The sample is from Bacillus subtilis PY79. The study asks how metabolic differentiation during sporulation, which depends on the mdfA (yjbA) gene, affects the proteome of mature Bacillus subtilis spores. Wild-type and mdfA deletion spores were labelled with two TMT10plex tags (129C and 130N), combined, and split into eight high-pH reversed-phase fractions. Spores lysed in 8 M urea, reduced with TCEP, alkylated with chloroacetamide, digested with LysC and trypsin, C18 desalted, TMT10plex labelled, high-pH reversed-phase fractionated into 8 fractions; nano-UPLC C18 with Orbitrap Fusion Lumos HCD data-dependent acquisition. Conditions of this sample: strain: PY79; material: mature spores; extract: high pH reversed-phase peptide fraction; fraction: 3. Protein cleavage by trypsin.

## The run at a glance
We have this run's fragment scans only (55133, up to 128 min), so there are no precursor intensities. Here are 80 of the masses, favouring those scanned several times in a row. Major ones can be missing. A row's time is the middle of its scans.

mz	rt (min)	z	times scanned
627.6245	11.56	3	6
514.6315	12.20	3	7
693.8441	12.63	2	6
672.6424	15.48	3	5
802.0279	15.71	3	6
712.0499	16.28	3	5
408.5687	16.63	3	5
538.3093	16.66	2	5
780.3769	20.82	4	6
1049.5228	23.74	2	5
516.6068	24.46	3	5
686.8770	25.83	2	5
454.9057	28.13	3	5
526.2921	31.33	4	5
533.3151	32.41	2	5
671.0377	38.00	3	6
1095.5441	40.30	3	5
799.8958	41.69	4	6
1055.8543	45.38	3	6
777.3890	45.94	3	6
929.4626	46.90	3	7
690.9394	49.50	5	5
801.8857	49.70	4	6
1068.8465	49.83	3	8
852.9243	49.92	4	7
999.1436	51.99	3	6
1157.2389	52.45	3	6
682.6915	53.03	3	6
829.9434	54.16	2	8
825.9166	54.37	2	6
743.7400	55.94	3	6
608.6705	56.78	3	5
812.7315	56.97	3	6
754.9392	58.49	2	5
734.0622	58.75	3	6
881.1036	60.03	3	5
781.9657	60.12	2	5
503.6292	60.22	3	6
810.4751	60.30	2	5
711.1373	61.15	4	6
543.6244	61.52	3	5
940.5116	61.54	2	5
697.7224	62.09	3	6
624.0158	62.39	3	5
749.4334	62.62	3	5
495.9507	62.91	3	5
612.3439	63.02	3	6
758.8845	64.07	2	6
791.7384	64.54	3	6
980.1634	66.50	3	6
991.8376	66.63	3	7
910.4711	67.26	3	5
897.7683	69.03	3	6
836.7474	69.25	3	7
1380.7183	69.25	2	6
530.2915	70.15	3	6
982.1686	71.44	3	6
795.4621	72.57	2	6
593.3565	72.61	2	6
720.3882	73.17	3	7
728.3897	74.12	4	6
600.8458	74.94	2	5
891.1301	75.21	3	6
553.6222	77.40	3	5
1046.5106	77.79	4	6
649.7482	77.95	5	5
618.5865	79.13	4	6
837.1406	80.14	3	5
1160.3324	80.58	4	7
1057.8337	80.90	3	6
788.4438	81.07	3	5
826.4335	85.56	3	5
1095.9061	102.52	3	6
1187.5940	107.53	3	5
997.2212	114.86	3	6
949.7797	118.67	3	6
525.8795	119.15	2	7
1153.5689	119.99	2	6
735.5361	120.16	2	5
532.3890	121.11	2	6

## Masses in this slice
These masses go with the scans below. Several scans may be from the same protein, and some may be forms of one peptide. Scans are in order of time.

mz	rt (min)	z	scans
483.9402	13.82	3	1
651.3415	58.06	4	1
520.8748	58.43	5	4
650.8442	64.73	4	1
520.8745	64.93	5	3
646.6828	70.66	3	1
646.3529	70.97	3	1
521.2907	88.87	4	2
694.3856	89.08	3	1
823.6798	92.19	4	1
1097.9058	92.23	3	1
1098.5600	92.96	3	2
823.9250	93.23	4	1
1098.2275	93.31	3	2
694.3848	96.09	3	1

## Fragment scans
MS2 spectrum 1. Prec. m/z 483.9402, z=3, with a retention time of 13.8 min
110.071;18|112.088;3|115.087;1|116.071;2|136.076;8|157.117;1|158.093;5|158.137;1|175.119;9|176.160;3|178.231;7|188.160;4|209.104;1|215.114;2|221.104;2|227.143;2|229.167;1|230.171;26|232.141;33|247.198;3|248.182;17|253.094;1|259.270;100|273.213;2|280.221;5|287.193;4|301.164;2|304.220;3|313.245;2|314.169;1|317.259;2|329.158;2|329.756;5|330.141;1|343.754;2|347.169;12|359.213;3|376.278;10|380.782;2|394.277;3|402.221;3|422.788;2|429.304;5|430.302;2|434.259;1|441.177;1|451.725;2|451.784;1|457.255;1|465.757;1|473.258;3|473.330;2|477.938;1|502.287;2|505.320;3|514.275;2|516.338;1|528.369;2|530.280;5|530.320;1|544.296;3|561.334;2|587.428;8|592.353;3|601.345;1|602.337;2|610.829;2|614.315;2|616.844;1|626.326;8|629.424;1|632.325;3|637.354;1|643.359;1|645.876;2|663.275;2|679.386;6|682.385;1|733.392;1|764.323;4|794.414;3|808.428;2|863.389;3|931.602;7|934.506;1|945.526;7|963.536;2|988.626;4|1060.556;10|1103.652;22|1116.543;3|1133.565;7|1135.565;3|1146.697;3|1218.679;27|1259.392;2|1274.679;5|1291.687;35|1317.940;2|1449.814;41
Ion assignments:
- immonium R-NH3, 112.088
- y1-NH3, 158.093
- y1, 175.119
- y2-NH3, 215.114
- whole tag, 230.171
- y2, 232.141
- y3-H2O, 329.158
- y3-NH3, 330.141
- b2++, 343.754
- y3, 347.169
- b3++, 394.277
- b4++, 422.788
- p-H2O+++, 477.938
- b1, 587.428
- y7, 663.275
- y8, 764.323
- y9, 863.389
- b5, 931.602
- b6, 988.626
- b7, 1103.652
- b8, 1218.679
- p, 1449.814
First choice: (tmt)-K(tmt)VTGSGN(deam)N(deam)GR
Chance of being right: 99%
From: Dihydrolipoyllysine-residue acetyltransferase component of pyruvate dehydrogenase complex (pdhC, P21883)

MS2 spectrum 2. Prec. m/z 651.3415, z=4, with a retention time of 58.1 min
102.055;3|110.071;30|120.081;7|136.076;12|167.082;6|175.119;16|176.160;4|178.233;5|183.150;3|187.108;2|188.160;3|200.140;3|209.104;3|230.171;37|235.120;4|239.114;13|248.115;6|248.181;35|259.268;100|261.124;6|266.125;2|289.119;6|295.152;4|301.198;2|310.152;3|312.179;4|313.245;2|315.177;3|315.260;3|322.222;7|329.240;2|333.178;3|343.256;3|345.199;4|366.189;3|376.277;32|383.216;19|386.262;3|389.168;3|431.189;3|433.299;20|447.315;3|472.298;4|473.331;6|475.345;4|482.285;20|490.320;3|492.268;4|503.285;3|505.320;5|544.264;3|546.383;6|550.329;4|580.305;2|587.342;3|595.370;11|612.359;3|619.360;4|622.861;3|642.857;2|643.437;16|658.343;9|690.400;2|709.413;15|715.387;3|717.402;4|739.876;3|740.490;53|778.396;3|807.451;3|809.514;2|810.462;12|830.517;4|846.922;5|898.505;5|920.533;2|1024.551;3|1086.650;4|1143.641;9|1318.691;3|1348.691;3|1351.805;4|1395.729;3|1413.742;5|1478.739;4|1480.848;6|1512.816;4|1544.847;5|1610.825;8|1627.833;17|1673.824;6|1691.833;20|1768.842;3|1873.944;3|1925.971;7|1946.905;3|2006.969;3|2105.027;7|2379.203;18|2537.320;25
Ion assignments:
- immonium E, 102.055
- immonium H, 110.071
- y1, 175.119
- whole tag, 230.171
- y2-NH3, 295.152
- y2, 312.179
- y3-NH3, 366.189
- y3, 383.216
- y4, 482.285
- y5, 595.370
- y6, 709.413
- y7, 810.462
- y9, 1024.551
- b10, 1348.691
- b11-CH4SO, 1413.742
- b12-CH4SO, 1512.816
- b13-CH4SO, 1627.833
- b13-H2O, 1673.824
- b13, 1691.833
- b15-H2O, 1873.944
First choice: (tmt)-HTAPHVTLM(ox)DEVDVTNLVAHR at M+2
Chance of being right: 98%
From: Dihydrolipoyllysine-residue acetyltransferase component of pyruvate dehydrogenase complex (pdhC, P21883)

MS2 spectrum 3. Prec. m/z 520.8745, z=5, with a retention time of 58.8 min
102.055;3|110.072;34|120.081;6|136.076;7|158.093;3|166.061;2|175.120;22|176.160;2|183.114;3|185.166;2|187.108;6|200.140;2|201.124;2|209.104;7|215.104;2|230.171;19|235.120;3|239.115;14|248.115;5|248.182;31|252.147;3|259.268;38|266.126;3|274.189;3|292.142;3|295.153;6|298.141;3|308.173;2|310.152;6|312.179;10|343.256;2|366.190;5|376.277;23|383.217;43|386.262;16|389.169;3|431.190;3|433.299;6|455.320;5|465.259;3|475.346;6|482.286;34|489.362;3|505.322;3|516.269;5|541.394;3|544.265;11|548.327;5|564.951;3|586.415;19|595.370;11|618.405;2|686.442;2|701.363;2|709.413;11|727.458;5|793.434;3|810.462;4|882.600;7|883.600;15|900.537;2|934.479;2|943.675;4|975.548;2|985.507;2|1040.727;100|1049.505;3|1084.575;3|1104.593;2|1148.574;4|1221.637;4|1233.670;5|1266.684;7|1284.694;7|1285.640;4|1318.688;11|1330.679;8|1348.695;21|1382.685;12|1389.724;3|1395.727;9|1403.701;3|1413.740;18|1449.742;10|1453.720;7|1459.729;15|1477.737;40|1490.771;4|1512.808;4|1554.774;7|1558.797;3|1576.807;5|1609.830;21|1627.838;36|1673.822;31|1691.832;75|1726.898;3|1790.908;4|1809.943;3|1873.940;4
Ion assignments:
- immonium E, 102.055
- immonium H, 110.072
- y1-NH3, 158.093
- y1, 175.120
- int(VT-H2O), 183.114
- int(VD-CO), 187.108
- int(VT), 201.124
- int(AH), 209.104
- int(VD), 215.104
- whole tag, 230.171
- int(PH), 235.120
- y2-NH3, 295.153
- int(VAH), 308.173
- y2, 312.179
- y3-NH3, 366.190
- y3, 383.217
- y4-NH3, 465.259
- y4, 482.286
- y5, 595.370
- y6, 709.413
- y7-NH3, 793.434
- y7, 810.462
- b9, 1233.670
- b10-CH4SO, 1284.694
- b10-H2O, 1330.679
- b10, 1348.695
- b11-CH4SO, 1413.740
- a11, 1449.742
- b11-H2O, 1459.729
- b11, 1477.737
- b12-CH4SO, 1512.808
- b12-H2O, 1558.797
- b12, 1576.807
- b13-CH4SO, 1627.838
- b13-H2O, 1673.822
- b13, 1691.832
- b14-CH4SO, 1726.898
- b14, 1790.908
- b15-H2O, 1873.940
First choice: (tmt)-HTAPHVTLM(ox)DEVDVTNLVAHR
Chance of being right: 99%
From: Dihydrolipoyllysine-residue acetyltransferase component of pyruvate dehydrogenase complex (pdhC, P21883)

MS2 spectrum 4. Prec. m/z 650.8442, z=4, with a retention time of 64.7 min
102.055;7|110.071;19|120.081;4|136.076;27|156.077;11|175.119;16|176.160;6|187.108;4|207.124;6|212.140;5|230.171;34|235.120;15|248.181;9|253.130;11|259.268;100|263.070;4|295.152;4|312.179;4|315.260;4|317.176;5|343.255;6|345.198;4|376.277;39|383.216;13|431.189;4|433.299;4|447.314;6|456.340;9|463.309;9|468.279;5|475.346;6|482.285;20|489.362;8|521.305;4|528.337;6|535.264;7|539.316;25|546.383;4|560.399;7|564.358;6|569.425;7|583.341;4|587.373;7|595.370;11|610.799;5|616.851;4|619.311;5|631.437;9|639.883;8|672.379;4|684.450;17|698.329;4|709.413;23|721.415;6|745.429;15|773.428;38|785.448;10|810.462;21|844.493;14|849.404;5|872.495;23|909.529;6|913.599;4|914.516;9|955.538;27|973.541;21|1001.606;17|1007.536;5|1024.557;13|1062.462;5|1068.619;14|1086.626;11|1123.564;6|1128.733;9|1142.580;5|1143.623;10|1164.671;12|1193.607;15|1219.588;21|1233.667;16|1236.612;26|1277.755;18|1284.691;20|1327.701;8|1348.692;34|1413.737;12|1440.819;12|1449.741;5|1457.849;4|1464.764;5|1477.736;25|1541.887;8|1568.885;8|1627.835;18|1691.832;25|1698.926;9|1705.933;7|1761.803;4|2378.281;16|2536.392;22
The same neutral mass as scan 3, at another charge, but 6 min later. The peaks in common include scan 3's b13, y1, y2, y3, y4, y5, y6 and y7.
Ion assignments:
- immonium E, 102.055
- immonium H, 110.071
- y1, 175.119
- whole tag, 230.171
- y2-NH3, 295.152
- y2, 312.179
- y3, 383.216
- b2, 468.279
- y4, 482.285
- b3-H2O, 521.305
- b3, 539.316
- y5, 595.370
- y6, 709.413
- a5, 745.429
- b5, 773.428
- y7, 810.462
- b6, 872.495
- y8, 909.529
- b7-H2O, 955.538
- b7, 973.541
- y9-NH3, 1007.536
- y9, 1024.557
- b8-H2O, 1068.619
- b8, 1086.626
- b9, 1233.667
- b10-CH4SO, 1284.691
- b10, 1348.692
- b11-CH4SO, 1413.737
- a11, 1449.741
- b11, 1477.736
- b13-CH4SO, 1627.835
- b13, 1691.832
First choice: (tmt)-HTAPHVTLM(ox)DEVDVTNLVAHR
Chance of being right: 99%
From: Dihydrolipoyllysine-residue acetyltransferase component of pyruvate dehydrogenase complex (pdhC, P21883)

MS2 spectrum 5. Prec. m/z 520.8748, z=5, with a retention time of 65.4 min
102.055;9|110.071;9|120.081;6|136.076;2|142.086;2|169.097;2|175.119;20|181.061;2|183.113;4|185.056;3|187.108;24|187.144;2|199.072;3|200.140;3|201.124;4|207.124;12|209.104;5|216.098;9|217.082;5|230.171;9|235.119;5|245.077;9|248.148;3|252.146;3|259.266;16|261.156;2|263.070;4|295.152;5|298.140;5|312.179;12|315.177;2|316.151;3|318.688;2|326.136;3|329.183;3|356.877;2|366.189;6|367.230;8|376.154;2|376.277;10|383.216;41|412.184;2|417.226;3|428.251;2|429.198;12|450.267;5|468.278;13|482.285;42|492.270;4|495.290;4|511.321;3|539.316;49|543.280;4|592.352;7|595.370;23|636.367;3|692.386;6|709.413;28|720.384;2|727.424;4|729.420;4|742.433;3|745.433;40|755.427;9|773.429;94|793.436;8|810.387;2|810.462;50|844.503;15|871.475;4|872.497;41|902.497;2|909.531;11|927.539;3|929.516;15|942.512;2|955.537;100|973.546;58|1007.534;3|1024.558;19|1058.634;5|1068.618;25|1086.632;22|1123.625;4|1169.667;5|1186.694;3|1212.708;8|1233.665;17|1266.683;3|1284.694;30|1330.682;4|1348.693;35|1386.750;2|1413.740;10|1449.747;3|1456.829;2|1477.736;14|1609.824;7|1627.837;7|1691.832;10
Same precursor as scan 3, but 7 min later. Shared peaks include that scan's b13, y1, y2, y3, y4, y5, y6 and y7.
Ion assignments:
- immonium E, 102.055
- immonium H, 110.071
- int(AP), 169.097
- y1, 175.119
- int(VT-H2O), 183.113
- int(VT), 201.124
- int(PH-CO), 207.124
- int(AH), 209.104
- int(TN), 216.098
- int(DE-CO), 217.082
- whole tag, 230.171
- int(PH), 235.119
- int(DE), 245.077
- b3-H2O++, 261.156
- int(M(ox)D), 263.070
- y2-NH3, 295.152
- int(DVT-H2O), 298.140
- y2, 312.179
- int(DVT), 316.151
- b4++, 318.688
- int(TNL), 329.183
- y3-NH3, 366.189
- b1, 367.230
- int(LM(ox)D), 376.154
- y3, 383.216
- int(VTNL), 428.251
- b2-H2O, 450.267
- b2, 468.278
- y4, 482.285
- a3, 511.321
- b3, 539.316
- y14+++, 543.280
- y5, 595.370
- b4, 636.367
- y6-NH3, 692.386
- y6, 709.413
- a5, 745.433
- b5, 773.429
- y7-NH3, 793.436
- y7, 810.462
- a6, 844.503
- b6, 872.497
- y8, 909.531
- b7-H2O, 955.537
- b7, 973.546
- y9-NH3, 1007.534
- y9, 1024.558
- a8, 1058.634
- b8-H2O, 1068.618
- b8, 1086.632
- y10, 1123.625
- b9-CH4SO, 1169.667
- b9, 1233.665
- b10-CH4SO, 1284.694
- b10-H2O, 1330.682
- b10, 1348.693
- b11-CH4SO, 1413.740
- a11, 1449.747
- b11, 1477.736
- b13-CH4SO, 1627.837
- b13, 1691.832
First choice: (tmt)-HTAPHVTLM(ox)DEVDVTNLVAHR
Chance of being right: 99%
From: Dihydrolipoyllysine-residue acetyltransferase component of pyruvate dehydrogenase complex (pdhC, P21883)

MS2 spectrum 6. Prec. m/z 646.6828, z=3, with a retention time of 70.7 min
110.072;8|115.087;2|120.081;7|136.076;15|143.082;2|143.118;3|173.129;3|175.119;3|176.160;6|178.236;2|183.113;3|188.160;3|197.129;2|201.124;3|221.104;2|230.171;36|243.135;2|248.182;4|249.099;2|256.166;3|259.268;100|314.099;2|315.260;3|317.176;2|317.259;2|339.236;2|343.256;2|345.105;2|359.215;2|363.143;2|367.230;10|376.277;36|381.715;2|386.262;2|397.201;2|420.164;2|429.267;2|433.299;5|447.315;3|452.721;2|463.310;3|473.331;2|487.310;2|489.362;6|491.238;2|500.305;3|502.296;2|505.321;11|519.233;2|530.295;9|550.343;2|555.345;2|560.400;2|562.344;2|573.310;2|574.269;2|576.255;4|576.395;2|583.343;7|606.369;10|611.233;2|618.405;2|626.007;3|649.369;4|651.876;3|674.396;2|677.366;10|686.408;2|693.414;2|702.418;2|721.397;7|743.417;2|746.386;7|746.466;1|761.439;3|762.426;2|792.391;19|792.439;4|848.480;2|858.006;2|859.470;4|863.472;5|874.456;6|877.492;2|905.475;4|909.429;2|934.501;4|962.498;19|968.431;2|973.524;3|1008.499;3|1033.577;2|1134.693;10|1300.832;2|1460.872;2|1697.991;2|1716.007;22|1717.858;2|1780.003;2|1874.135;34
Ion assignments:
- immonium H, 110.072
- immonium F, 120.081
- immonium Y, 136.076
- whole tag, 230.171
- int(IAA), 256.166
- a1, 339.236
- b1, 367.230
- y1, 376.277
- y2-H2O, 487.310
- a2, 502.296
- y2, 505.321
- b2, 530.295
- y3, 606.369
- a3, 649.369
- b3, 677.366
- y4, 721.397
- b4, 792.391
- y5, 792.439
- y6, 863.472
- b5, 905.475
- a6, 934.501
- b6, 962.498
- y8, 1033.577
First choice: (tmt)-HYFN(deam)IGIAADTEK(tmt)
Chance of being right: 99%
From: Dihydrolipoyllysine-residue acetyltransferase component of pyruvate dehydrogenase complex (pdhC, P21883)

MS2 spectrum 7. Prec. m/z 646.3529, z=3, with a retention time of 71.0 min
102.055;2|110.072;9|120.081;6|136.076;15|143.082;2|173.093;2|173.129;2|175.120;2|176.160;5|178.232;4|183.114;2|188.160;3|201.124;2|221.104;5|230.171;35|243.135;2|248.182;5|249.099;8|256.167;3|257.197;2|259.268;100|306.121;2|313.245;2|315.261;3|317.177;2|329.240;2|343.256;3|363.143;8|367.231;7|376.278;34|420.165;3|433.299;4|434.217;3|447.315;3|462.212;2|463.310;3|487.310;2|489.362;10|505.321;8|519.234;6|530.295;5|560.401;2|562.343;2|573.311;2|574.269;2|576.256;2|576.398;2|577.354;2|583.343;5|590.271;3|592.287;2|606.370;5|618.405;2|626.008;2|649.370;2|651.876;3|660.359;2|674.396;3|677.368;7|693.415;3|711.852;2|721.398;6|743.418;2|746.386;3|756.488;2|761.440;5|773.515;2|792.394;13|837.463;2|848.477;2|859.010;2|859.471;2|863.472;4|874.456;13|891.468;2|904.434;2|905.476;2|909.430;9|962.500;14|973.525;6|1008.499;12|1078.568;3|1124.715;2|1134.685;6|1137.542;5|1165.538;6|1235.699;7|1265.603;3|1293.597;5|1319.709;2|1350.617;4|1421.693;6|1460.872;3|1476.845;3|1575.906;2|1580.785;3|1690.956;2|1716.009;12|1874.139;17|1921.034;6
Compared with scan 6, the neutral mass is about 0.99 Da lighter. The peaks in common include that scan's b1, b2, b3, y1, y2, y3, y4 and y6.
Ion assignments:
- immonium E, 102.055
- immonium H, 110.072
- immonium F, 120.081
- immonium Y, 136.076
- whole tag, 230.171
- b1, 367.231
- y1, 376.278
- y2-H2O, 487.310
- y2, 505.321
- b2, 530.295
- y3, 606.370
- a3, 649.370
- b3, 677.368
- y4, 721.398
- y6, 863.472
First choice: (tmt)-HYFNIGIAADTEK(tmt)
Chance of being right: 99%
From: Dihydrolipoyllysine-residue acetyltransferase component of pyruvate dehydrogenase complex (pdhC, P21883)

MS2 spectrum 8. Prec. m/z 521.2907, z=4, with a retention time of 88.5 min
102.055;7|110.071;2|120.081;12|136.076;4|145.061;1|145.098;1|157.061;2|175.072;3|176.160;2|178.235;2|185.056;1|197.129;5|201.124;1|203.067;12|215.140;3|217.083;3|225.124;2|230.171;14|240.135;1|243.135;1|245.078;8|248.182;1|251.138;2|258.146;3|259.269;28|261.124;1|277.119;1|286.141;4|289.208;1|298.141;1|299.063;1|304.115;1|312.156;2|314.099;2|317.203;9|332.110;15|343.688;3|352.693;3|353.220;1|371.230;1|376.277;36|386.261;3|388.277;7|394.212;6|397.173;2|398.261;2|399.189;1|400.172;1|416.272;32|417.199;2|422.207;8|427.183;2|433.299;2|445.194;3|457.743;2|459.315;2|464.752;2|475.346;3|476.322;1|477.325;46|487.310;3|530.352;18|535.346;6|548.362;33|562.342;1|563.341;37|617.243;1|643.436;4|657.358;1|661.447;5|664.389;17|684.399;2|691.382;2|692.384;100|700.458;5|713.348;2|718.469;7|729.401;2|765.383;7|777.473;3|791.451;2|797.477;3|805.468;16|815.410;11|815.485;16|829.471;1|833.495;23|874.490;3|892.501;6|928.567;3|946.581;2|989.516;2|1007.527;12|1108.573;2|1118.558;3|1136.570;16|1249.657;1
Ion assignments:
- immonium E, 102.055
- immonium F, 120.081
- int(SD-CO), 175.072
- int(SD-H2O), 185.056
- int(IS), 201.124
- int(SD), 203.067
- int(EI-CO), 215.140
- int(DE-CO), 217.083
- int(EI-H2O), 225.124
- whole tag, 230.171
- int(EI), 243.135
- int(DE), 245.078
- int(FE), 277.119
- int(IN(deam)G), 286.141
- a1, 289.208
- int(SDE-H2O), 314.099
- b1, 317.203
- int(SDE), 332.110
- y1, 376.277
- a2, 388.277
- b2-H2O, 398.261
- b2, 416.272
- int(EISD), 445.194
- y2-H2O, 459.315
- y2, 477.325
- y3-H2O, 530.352
- a3, 535.346
- y3, 548.362
- b3, 563.341
- y4-H2O, 643.436
- y4, 661.447
- a4, 664.389
- b4, 692.384
- y5-H2O, 700.458
- y5, 718.469
- a5, 777.473
- b5, 805.468
- y6-H2O, 815.485
- y6, 833.495
- b6-H2O, 874.490
- b6, 892.501
- y7-H2O, 928.567
- y7, 946.581
- b7-H2O, 989.516
- b7, 1007.527
- a8, 1108.573
- b8-H2O, 1118.558
- b8, 1136.570
- b9, 1249.657
First choice: (tmt)-SVFEISDEIN(deam)GLATK(tmt)
Chance of being right: 90%
From: Dihydrolipoyllysine-residue acetyltransferase component of pyruvate dehydrogenase complex (pdhC, P21883)

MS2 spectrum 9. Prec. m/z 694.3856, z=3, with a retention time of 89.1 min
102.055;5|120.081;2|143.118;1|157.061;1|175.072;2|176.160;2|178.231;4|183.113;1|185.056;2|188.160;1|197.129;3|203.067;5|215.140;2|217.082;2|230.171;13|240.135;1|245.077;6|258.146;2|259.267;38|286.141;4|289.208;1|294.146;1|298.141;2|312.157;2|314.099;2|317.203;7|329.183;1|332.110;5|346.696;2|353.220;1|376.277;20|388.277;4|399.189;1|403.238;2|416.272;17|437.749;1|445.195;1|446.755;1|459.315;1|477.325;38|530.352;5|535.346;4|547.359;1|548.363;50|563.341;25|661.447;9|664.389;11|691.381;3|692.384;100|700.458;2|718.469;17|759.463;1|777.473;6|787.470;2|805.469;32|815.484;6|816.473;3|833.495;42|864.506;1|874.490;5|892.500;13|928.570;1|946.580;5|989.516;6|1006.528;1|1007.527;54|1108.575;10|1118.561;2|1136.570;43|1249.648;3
Against scan 8, this peptide measures about 1.00 Da lighter. The peaks in common include scan 8's b7, b8, b9, y1, y2, y3, y4 and y5.
Ion assignments:
- immonium E, 102.055
- immonium F, 120.081
- int(SD-CO), 175.072
- int(SD-H2O), 185.056
- int(SD), 203.067
- int(DE-CO), 217.082
- whole tag, 230.171
- int(DE), 245.077
- a1, 289.208
- int(SDE-H2O), 314.099
- b1, 317.203
- int(SDE), 332.110
- y1, 376.277
- a2, 388.277
- b2, 416.272
- int(EISD), 445.195
- y2-H2O, 459.315
- y2, 477.325
- y3-H2O, 530.352
- a3, 535.346
- y3, 548.363
- b3, 563.341
- y4, 661.447
- a4, 664.389
- b4, 692.384
- y5-H2O, 700.458
- y5, 718.469
- a5, 777.473
- b5, 805.469
- y6-NH3, 815.484
- a6, 864.506
- b6-H2O, 874.490
- b6, 892.500
- y7-NH3, 928.570
- b7-H2O, 989.516
- b7, 1007.527
- a8, 1108.575
- b8-H2O, 1118.561
- b8, 1136.570
- b9, 1249.648
First choice: (tmt)-SVFEISDEINGLATK(tmt)
Chance of being right: 90%
From: Dihydrolipoyllysine-residue acetyltransferase component of pyruvate dehydrogenase complex (pdhC, P21883)

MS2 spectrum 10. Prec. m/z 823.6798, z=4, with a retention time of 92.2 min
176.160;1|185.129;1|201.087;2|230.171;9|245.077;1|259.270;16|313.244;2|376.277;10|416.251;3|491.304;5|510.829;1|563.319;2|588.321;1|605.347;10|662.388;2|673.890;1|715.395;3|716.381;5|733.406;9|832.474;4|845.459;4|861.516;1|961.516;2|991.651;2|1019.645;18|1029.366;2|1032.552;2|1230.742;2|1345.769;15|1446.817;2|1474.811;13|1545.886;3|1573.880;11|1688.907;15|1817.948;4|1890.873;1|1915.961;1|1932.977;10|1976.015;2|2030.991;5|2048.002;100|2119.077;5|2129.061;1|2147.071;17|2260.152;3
Ion assignments:
- int(LA), 185.129
- int(AE), 201.087
- whole tag, 230.171
- int(DE), 245.077
- y1, 376.277
- b1, 416.251
- y2, 491.304
- b2, 563.319
- y3-NH3, 588.321
- y3, 605.347
- b3, 662.388
- y4-H2O, 715.395
- y4-NH3, 716.381
- y4, 733.406
- y5, 832.474
- y6, 961.516
- a4, 991.651
- b4, 1019.645
- y7, 1032.552
- b6, 1230.742
- b7, 1345.769
- a8, 1446.817
- b8, 1474.811
- a9, 1545.886
- b9, 1573.880
- b10, 1688.907
- b11, 1817.948
- b12-NH3, 1915.961
- b12, 1932.977
- b13-NH3, 2030.991
- b13, 2048.002
- a14, 2119.077
- b14-H2O, 2129.061
- b14, 2147.071
- b15, 2260.152
First choice: (tmt)-WFVK(tmt)PNDEVDEDDVLAEVQNDK(tmt)
Chance of being right: 99%
From: Dihydrolipoyllysine-residue acetyltransferase component of pyruvate dehydrogenase complex (pdhC, P21883)

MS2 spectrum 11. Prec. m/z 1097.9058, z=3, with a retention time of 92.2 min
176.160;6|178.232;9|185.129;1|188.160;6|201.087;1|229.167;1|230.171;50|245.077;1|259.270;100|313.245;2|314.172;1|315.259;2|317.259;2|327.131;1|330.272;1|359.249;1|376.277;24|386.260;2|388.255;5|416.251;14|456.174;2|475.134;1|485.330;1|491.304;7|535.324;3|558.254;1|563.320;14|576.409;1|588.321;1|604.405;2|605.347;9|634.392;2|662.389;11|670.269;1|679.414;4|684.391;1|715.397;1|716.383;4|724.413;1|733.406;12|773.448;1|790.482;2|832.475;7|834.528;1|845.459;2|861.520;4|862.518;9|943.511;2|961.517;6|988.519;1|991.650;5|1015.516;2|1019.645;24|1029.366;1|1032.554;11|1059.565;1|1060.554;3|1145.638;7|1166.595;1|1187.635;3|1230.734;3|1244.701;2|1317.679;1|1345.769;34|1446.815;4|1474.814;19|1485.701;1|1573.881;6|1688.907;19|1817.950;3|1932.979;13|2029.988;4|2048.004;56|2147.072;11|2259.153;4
Same neutral mass as scan 10, at another charge and at about the same time. The peaks in common include scan 10's b14, y1, y2, y3, y4, y5, y6 and y7.
Ion assignments:
- int(LA), 185.129
- int(AE), 201.087
- whole tag, 230.171
- int(DE), 245.077
- int(LAE), 314.172
- int(PND), 327.131
- y1-NH3, 359.249
- y1, 376.277
- a1, 388.255
- b1, 416.251
- int(PNDE), 456.174
- int(DEDD), 475.134
- y2, 491.304
- a2, 535.324
- b2, 563.320
- y3-NH3, 588.321
- int(FVK(tmt)), 604.405
- y3, 605.347
- a3, 634.392
- b3, 662.389
- int(PNDEVD), 670.269
- int(K(tmt)PND), 684.391
- y4-H2O, 715.397
- y4-NH3, 716.383
- y4, 733.406
- y5, 832.475
- y6-H2O, 943.511
- y6, 961.517
- a4, 991.650
- b4, 1019.645
- y7, 1032.554
- y8, 1145.638
- b6, 1230.734
- y9, 1244.701
- b7, 1345.769
- a8, 1446.815
- b8, 1474.814
- b9, 1573.881
- b10, 1688.907
- b11, 1817.950
- b12, 1932.979
- b13-H2O, 2029.988
- b13, 2048.004
- b14, 2147.072
First choice: (tmt)-WFVK(tmt)PNDEVDEDDVLAEVQNDK(tmt)
Chance of being right: 99%
From: Dihydrolipoyllysine-residue acetyltransferase component of pyruvate dehydrogenase complex (pdhC, P21883)

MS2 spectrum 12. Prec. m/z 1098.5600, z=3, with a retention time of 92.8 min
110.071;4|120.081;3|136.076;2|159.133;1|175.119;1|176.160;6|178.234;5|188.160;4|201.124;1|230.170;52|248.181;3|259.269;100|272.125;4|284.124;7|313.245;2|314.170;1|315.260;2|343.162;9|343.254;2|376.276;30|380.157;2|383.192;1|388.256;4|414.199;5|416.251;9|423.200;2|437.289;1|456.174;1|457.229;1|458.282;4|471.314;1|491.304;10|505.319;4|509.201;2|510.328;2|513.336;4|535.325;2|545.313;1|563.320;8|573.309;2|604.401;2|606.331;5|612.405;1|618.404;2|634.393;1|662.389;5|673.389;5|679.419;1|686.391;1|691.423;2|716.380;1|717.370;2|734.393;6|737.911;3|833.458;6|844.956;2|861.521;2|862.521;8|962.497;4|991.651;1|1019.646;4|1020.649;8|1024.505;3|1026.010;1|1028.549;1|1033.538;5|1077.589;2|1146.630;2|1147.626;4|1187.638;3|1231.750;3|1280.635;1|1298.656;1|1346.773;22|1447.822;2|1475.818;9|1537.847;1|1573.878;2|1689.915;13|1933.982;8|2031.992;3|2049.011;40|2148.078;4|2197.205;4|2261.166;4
Ion assignments:
- immonium F, 120.081
- whole tag, 230.170
- int(LAE), 314.170
- int(VQN(deam)), 343.162
- y1, 376.276
- a1, 388.256
- b1, 416.251
- int(PNDE), 456.174
- y2, 491.304
- b4++, 510.328
- a2, 535.325
- b2-H2O, 545.313
- b2, 563.320
- int(FVK(tmt)), 604.401
- y3, 606.331
- a3, 634.393
- b3, 662.389
- b7++, 673.389
- y4-H2O, 716.380
- y4-NH3, 717.370
- y4, 734.393
- b8++, 737.911
- y5, 833.458
- b10++, 844.956
- y6, 962.497
- a4, 991.651
- b4, 1019.646
- b4 13C, 1020.649
- b13++, 1024.505
- y7, 1033.538
- y8, 1146.630
- y8 13C, 1147.626
- b9, 1573.878
First choice: (tmt)-WFVK(tmt)PNDEVDEDDVLAEVQN(deam)DK(tmt) at M+1
Chance of being right: 20%
Could also be: (tmt)-WFVK(tmt)PN(deam)DEVDEDDVLAEVQN(deam)DK(tmt), probability 15%; another sequence or form, probability 65%
From: Dihydrolipoyllysine-residue acetyltransferase component of pyruvate dehydrogenase complex (pdhC, P21883), if the peptide is right

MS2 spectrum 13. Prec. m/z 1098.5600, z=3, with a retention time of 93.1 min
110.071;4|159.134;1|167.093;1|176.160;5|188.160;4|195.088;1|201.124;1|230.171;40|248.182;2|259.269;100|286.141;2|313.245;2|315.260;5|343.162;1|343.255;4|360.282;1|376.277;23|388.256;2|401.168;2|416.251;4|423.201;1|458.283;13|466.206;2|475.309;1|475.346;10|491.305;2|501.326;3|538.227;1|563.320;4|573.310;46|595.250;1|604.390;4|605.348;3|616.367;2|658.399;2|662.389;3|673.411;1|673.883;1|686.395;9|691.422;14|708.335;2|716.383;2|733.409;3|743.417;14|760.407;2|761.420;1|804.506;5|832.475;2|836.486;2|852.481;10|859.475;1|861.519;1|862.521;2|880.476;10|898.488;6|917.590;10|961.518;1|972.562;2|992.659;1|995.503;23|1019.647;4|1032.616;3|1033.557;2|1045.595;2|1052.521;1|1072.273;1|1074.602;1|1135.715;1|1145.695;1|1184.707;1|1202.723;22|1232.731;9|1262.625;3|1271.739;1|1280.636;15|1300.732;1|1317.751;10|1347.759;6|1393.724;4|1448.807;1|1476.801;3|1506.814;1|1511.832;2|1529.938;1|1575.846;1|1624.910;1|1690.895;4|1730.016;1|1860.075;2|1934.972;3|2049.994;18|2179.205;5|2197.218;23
Ion assignments:
- whole tag, 230.171
- y1, 376.277
- a1, 388.256
- b1, 416.251
- y2, 491.305
- b4-H2O++, 501.326
- b2, 563.320
- y3, 605.348
- b6++, 616.367
- b3, 662.389
- b7++, 673.883
- y4-NH3, 716.383
- y4, 733.409
- y5, 832.475
- y6, 961.518
- b4, 1019.647
First choice: (tmt)-WFVK(tmt)PN(deam)DEVDEDDVLAEVQNDK(tmt) at M+1
Chance of being right: 90%
From: Dihydrolipoyllysine-residue acetyltransferase component of pyruvate dehydrogenase complex (pdhC, P21883)

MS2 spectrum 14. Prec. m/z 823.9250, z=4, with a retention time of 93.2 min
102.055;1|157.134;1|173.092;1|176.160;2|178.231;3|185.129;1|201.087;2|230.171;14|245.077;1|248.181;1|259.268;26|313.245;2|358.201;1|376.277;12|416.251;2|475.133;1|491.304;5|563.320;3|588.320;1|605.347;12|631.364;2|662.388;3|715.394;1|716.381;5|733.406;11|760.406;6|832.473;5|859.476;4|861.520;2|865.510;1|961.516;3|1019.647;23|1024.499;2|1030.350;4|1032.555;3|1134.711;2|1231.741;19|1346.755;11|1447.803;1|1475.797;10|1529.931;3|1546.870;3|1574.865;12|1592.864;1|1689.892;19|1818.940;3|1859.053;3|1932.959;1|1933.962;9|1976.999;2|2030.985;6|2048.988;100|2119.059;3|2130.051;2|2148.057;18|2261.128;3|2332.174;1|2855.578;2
Relative to scan 11, the neutral mass is about 0.98 Da heavier. Shared peaks include that scan's b4, y1, y2, y3, y4, y5, y6 and y7. Shifted by that mass: that scan's b7 to 1346.755, b8 to 1475.797, b9 to 1574.865, b10 to 1689.892, b11 to 1818.940.
Ion assignments:
- immonium E, 102.055
- int(LA-CO), 157.134
- int(AE-CO), 173.092
- int(LA), 185.129
- int(AE), 201.087
- whole tag, 230.171
- int(DE), 245.077
- y4-H2O++, 358.201
- y1, 376.277
- b1, 416.251
- int(DEDD), 475.133
- y2, 491.304
- b2, 563.320
- y3-NH3, 588.320
- y3, 605.347
- b3, 662.388
- y4-H2O, 715.394
- y4-NH3, 716.381
- y4, 733.406
- y5, 832.473
- y6, 961.516
- b4, 1019.647
- y7, 1032.555
- b7, 1346.755
- a8, 1447.803
- b8, 1475.797
- a9, 1546.870
- b9, 1574.865
- b10, 1689.892
- b11, 1818.940
- b12, 1933.962
- b13-H2O, 2030.985
- b13, 2048.988
- b14-H2O, 2130.051
- b14, 2148.057
- b15, 2261.128
- b16, 2332.174
First choice: (tmt)-WFVK(tmt)PN(deam)DEVDEDDVLAEVQNDK(tmt)
Chance of being right: 98%
From: Dihydrolipoyllysine-residue acetyltransferase component of pyruvate dehydrogenase complex (pdhC, P21883)

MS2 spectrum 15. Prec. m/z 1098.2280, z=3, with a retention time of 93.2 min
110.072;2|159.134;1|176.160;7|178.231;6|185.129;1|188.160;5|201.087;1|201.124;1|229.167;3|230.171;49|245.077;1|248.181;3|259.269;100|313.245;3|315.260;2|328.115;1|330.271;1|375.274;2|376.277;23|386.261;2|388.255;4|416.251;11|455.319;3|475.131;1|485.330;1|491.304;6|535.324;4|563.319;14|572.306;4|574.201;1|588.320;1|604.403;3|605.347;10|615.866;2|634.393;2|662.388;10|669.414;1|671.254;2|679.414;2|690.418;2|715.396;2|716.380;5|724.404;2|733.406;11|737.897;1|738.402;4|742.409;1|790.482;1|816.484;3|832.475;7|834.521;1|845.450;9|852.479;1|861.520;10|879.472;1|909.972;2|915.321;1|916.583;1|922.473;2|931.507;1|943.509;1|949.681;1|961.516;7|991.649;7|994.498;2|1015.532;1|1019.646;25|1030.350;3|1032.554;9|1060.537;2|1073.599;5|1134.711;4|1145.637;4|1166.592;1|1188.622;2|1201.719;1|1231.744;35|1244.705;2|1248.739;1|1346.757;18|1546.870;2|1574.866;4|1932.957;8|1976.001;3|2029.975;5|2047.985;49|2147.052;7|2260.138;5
The same neutral mass as scan 14, at another charge and at about the same time. Shared peaks include that scan's b9, y1, y2, y3, y4, y5, y6 and y7.
Ion assignments:
- whole tag, 230.171
- int(PN(deam)D), 328.115
- y1, 376.277
- a1, 388.255
- b1, 416.251
- int(DEDD), 475.131
- y2, 491.304
- a2, 535.324
- b2, 563.319
- y3-NH3, 588.320
- int(FVK(tmt)), 604.403
- y3, 605.347
- a3, 634.393
- b3, 662.388
- int(VK(tmt)PN(deam)), 669.414
- int(PN(deam)DEVD), 671.254
- y4-H2O, 715.396
- y4-NH3, 716.380
- y4, 733.406
- b8++, 738.402
- y5, 832.475
- b10++, 845.450
- b11++, 909.972
- y6-H2O, 943.509
- y6, 961.516
- a4, 991.649
- y7-NH3, 1015.532
- b4, 1019.646
- y7, 1032.554
- y8, 1145.637
- b16++, 1166.592
- y9, 1244.705
- b7, 1346.757
- a9, 1546.870
- b9, 1574.866
First choice: (tmt)-WFVK(tmt)PN(deam)DEVDEDDVLAEVQNDK(tmt)
Chance of being right: 98%
From: Dihydrolipoyllysine-residue acetyltransferase component of pyruvate dehydrogenase complex (pdhC, P21883)

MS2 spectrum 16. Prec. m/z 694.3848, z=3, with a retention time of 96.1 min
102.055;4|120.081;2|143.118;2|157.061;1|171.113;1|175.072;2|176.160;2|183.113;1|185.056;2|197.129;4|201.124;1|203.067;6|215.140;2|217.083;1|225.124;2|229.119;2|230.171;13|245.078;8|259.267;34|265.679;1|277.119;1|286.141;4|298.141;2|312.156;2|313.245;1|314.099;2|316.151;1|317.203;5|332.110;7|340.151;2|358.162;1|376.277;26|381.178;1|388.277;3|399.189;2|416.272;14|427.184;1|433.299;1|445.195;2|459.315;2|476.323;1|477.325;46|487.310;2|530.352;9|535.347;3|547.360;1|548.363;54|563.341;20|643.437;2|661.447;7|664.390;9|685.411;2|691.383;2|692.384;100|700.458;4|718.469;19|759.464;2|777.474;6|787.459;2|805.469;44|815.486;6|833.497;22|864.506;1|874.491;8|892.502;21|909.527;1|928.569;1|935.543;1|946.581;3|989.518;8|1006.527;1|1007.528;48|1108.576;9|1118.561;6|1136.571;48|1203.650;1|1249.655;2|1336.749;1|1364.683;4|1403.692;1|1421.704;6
Same precursor as scan 9, but 7 min later. The peaks in common include that scan's b7, b8, b9, y1, y2, y3, y4 and y5.
Ion assignments:
- immonium E, 102.055
- immonium F, 120.081
- int(GL-CO), 143.118
- int(GL), 171.113
- int(SD-CO), 175.072
- int(IS-H2O), 183.113
- int(SD-H2O), 185.056
- int(IS), 201.124
- int(SD), 203.067
- int(DE-CO), 217.083
- whole tag, 230.171
- int(DE), 245.078
- y3-H2O++, 265.679
- int(FE), 277.119
- int(ISD-H2O), 298.141
- int(SDE-H2O), 314.099
- int(ISD), 316.151
- b1, 317.203
- int(SDE), 332.110
- int(DEI-H2O), 340.151
- int(DEI), 358.162
- y1, 376.277
- a2, 388.277
- b2, 416.272
- int(EISD), 445.195
- y2-H2O, 459.315
- y2, 477.325
- y3-H2O, 530.352
- a3, 535.347
- y3, 548.363
- b3, 563.341
- y4-H2O, 643.437
- y4, 661.447
- a4, 664.390
- b4, 692.384
- y5-H2O, 700.458
- y5, 718.469
- a5, 777.474
- b5-H2O, 787.459
- b5, 805.469
- y6-NH3, 815.486
- a6, 864.506
- b6-H2O, 874.491
- b6, 892.502
- y7-NH3, 928.569
- b7-H2O, 989.518
- b7, 1007.528
- a8, 1108.576
- b8-H2O, 1118.561
- b8, 1136.571
- b9, 1249.655
- b11-NH3, 1403.692
First choice: (tmt)-SVFEISDEINGLATK(tmt)
Chance of being right: 90%
From: Dihydrolipoyllysine-residue acetyltransferase component of pyruvate dehydrogenase complex (pdhC, P21883)

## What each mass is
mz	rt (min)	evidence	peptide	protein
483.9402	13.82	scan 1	(tmt)-K(tmt)VTGSGN(deam)N(deam)GR	pdhC
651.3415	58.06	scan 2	(tmt)-HTAPHVTLM(ox)DEVDVTNLVAHR at M+2	pdhC
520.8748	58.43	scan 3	(tmt)-HTAPHVTLM(ox)DEVDVTNLVAHR	pdhC
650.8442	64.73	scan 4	(tmt)-HTAPHVTLM(ox)DEVDVTNLVAHR	pdhC
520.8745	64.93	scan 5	(tmt)-HTAPHVTLM(ox)DEVDVTNLVAHR	pdhC
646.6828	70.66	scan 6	(tmt)-HYFN(deam)IGIAADTEK(tmt)	pdhC
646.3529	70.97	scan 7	(tmt)-HYFNIGIAADTEK(tmt)	pdhC
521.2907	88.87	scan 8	(tmt)-SVFEISDEIN(deam)GLATK(tmt)	pdhC
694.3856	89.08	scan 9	(tmt)-SVFEISDEINGLATK(tmt)	pdhC
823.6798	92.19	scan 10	(tmt)-WFVK(tmt)PNDEVDEDDVLAEVQNDK(tmt)	pdhC
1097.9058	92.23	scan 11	(tmt)-WFVK(tmt)PNDEVDEDDVLAEVQNDK(tmt)	pdhC
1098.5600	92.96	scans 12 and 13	(tmt)-WFVK(tmt)PN(deam)DEVDEDDVLAEVQNDK(tmt) at M+1	pdhC
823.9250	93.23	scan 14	(tmt)-WFVK(tmt)PN(deam)DEVDEDDVLAEVQNDK(tmt)	pdhC
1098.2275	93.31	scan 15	(tmt)-WFVK(tmt)PN(deam)DEVDEDDVLAEVQNDK(tmt)	pdhC
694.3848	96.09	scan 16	(tmt)-SVFEISDEINGLATK(tmt)	pdhC

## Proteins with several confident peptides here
- Scans 1, 2, 3, 4, 5, 6, 7, 8, 9, 10, 11, 13, 14, 15 and 16: 5 peptides of Dihydrolipoyllysine-residue acetyltransferase component of pyruvate dehydrogenase complex (pdhC, P21883). These scans cover residues 22-43, 159-168, 233-253, 302-314 and 328-342 of its 442 residues. Scan 12 may belong here too.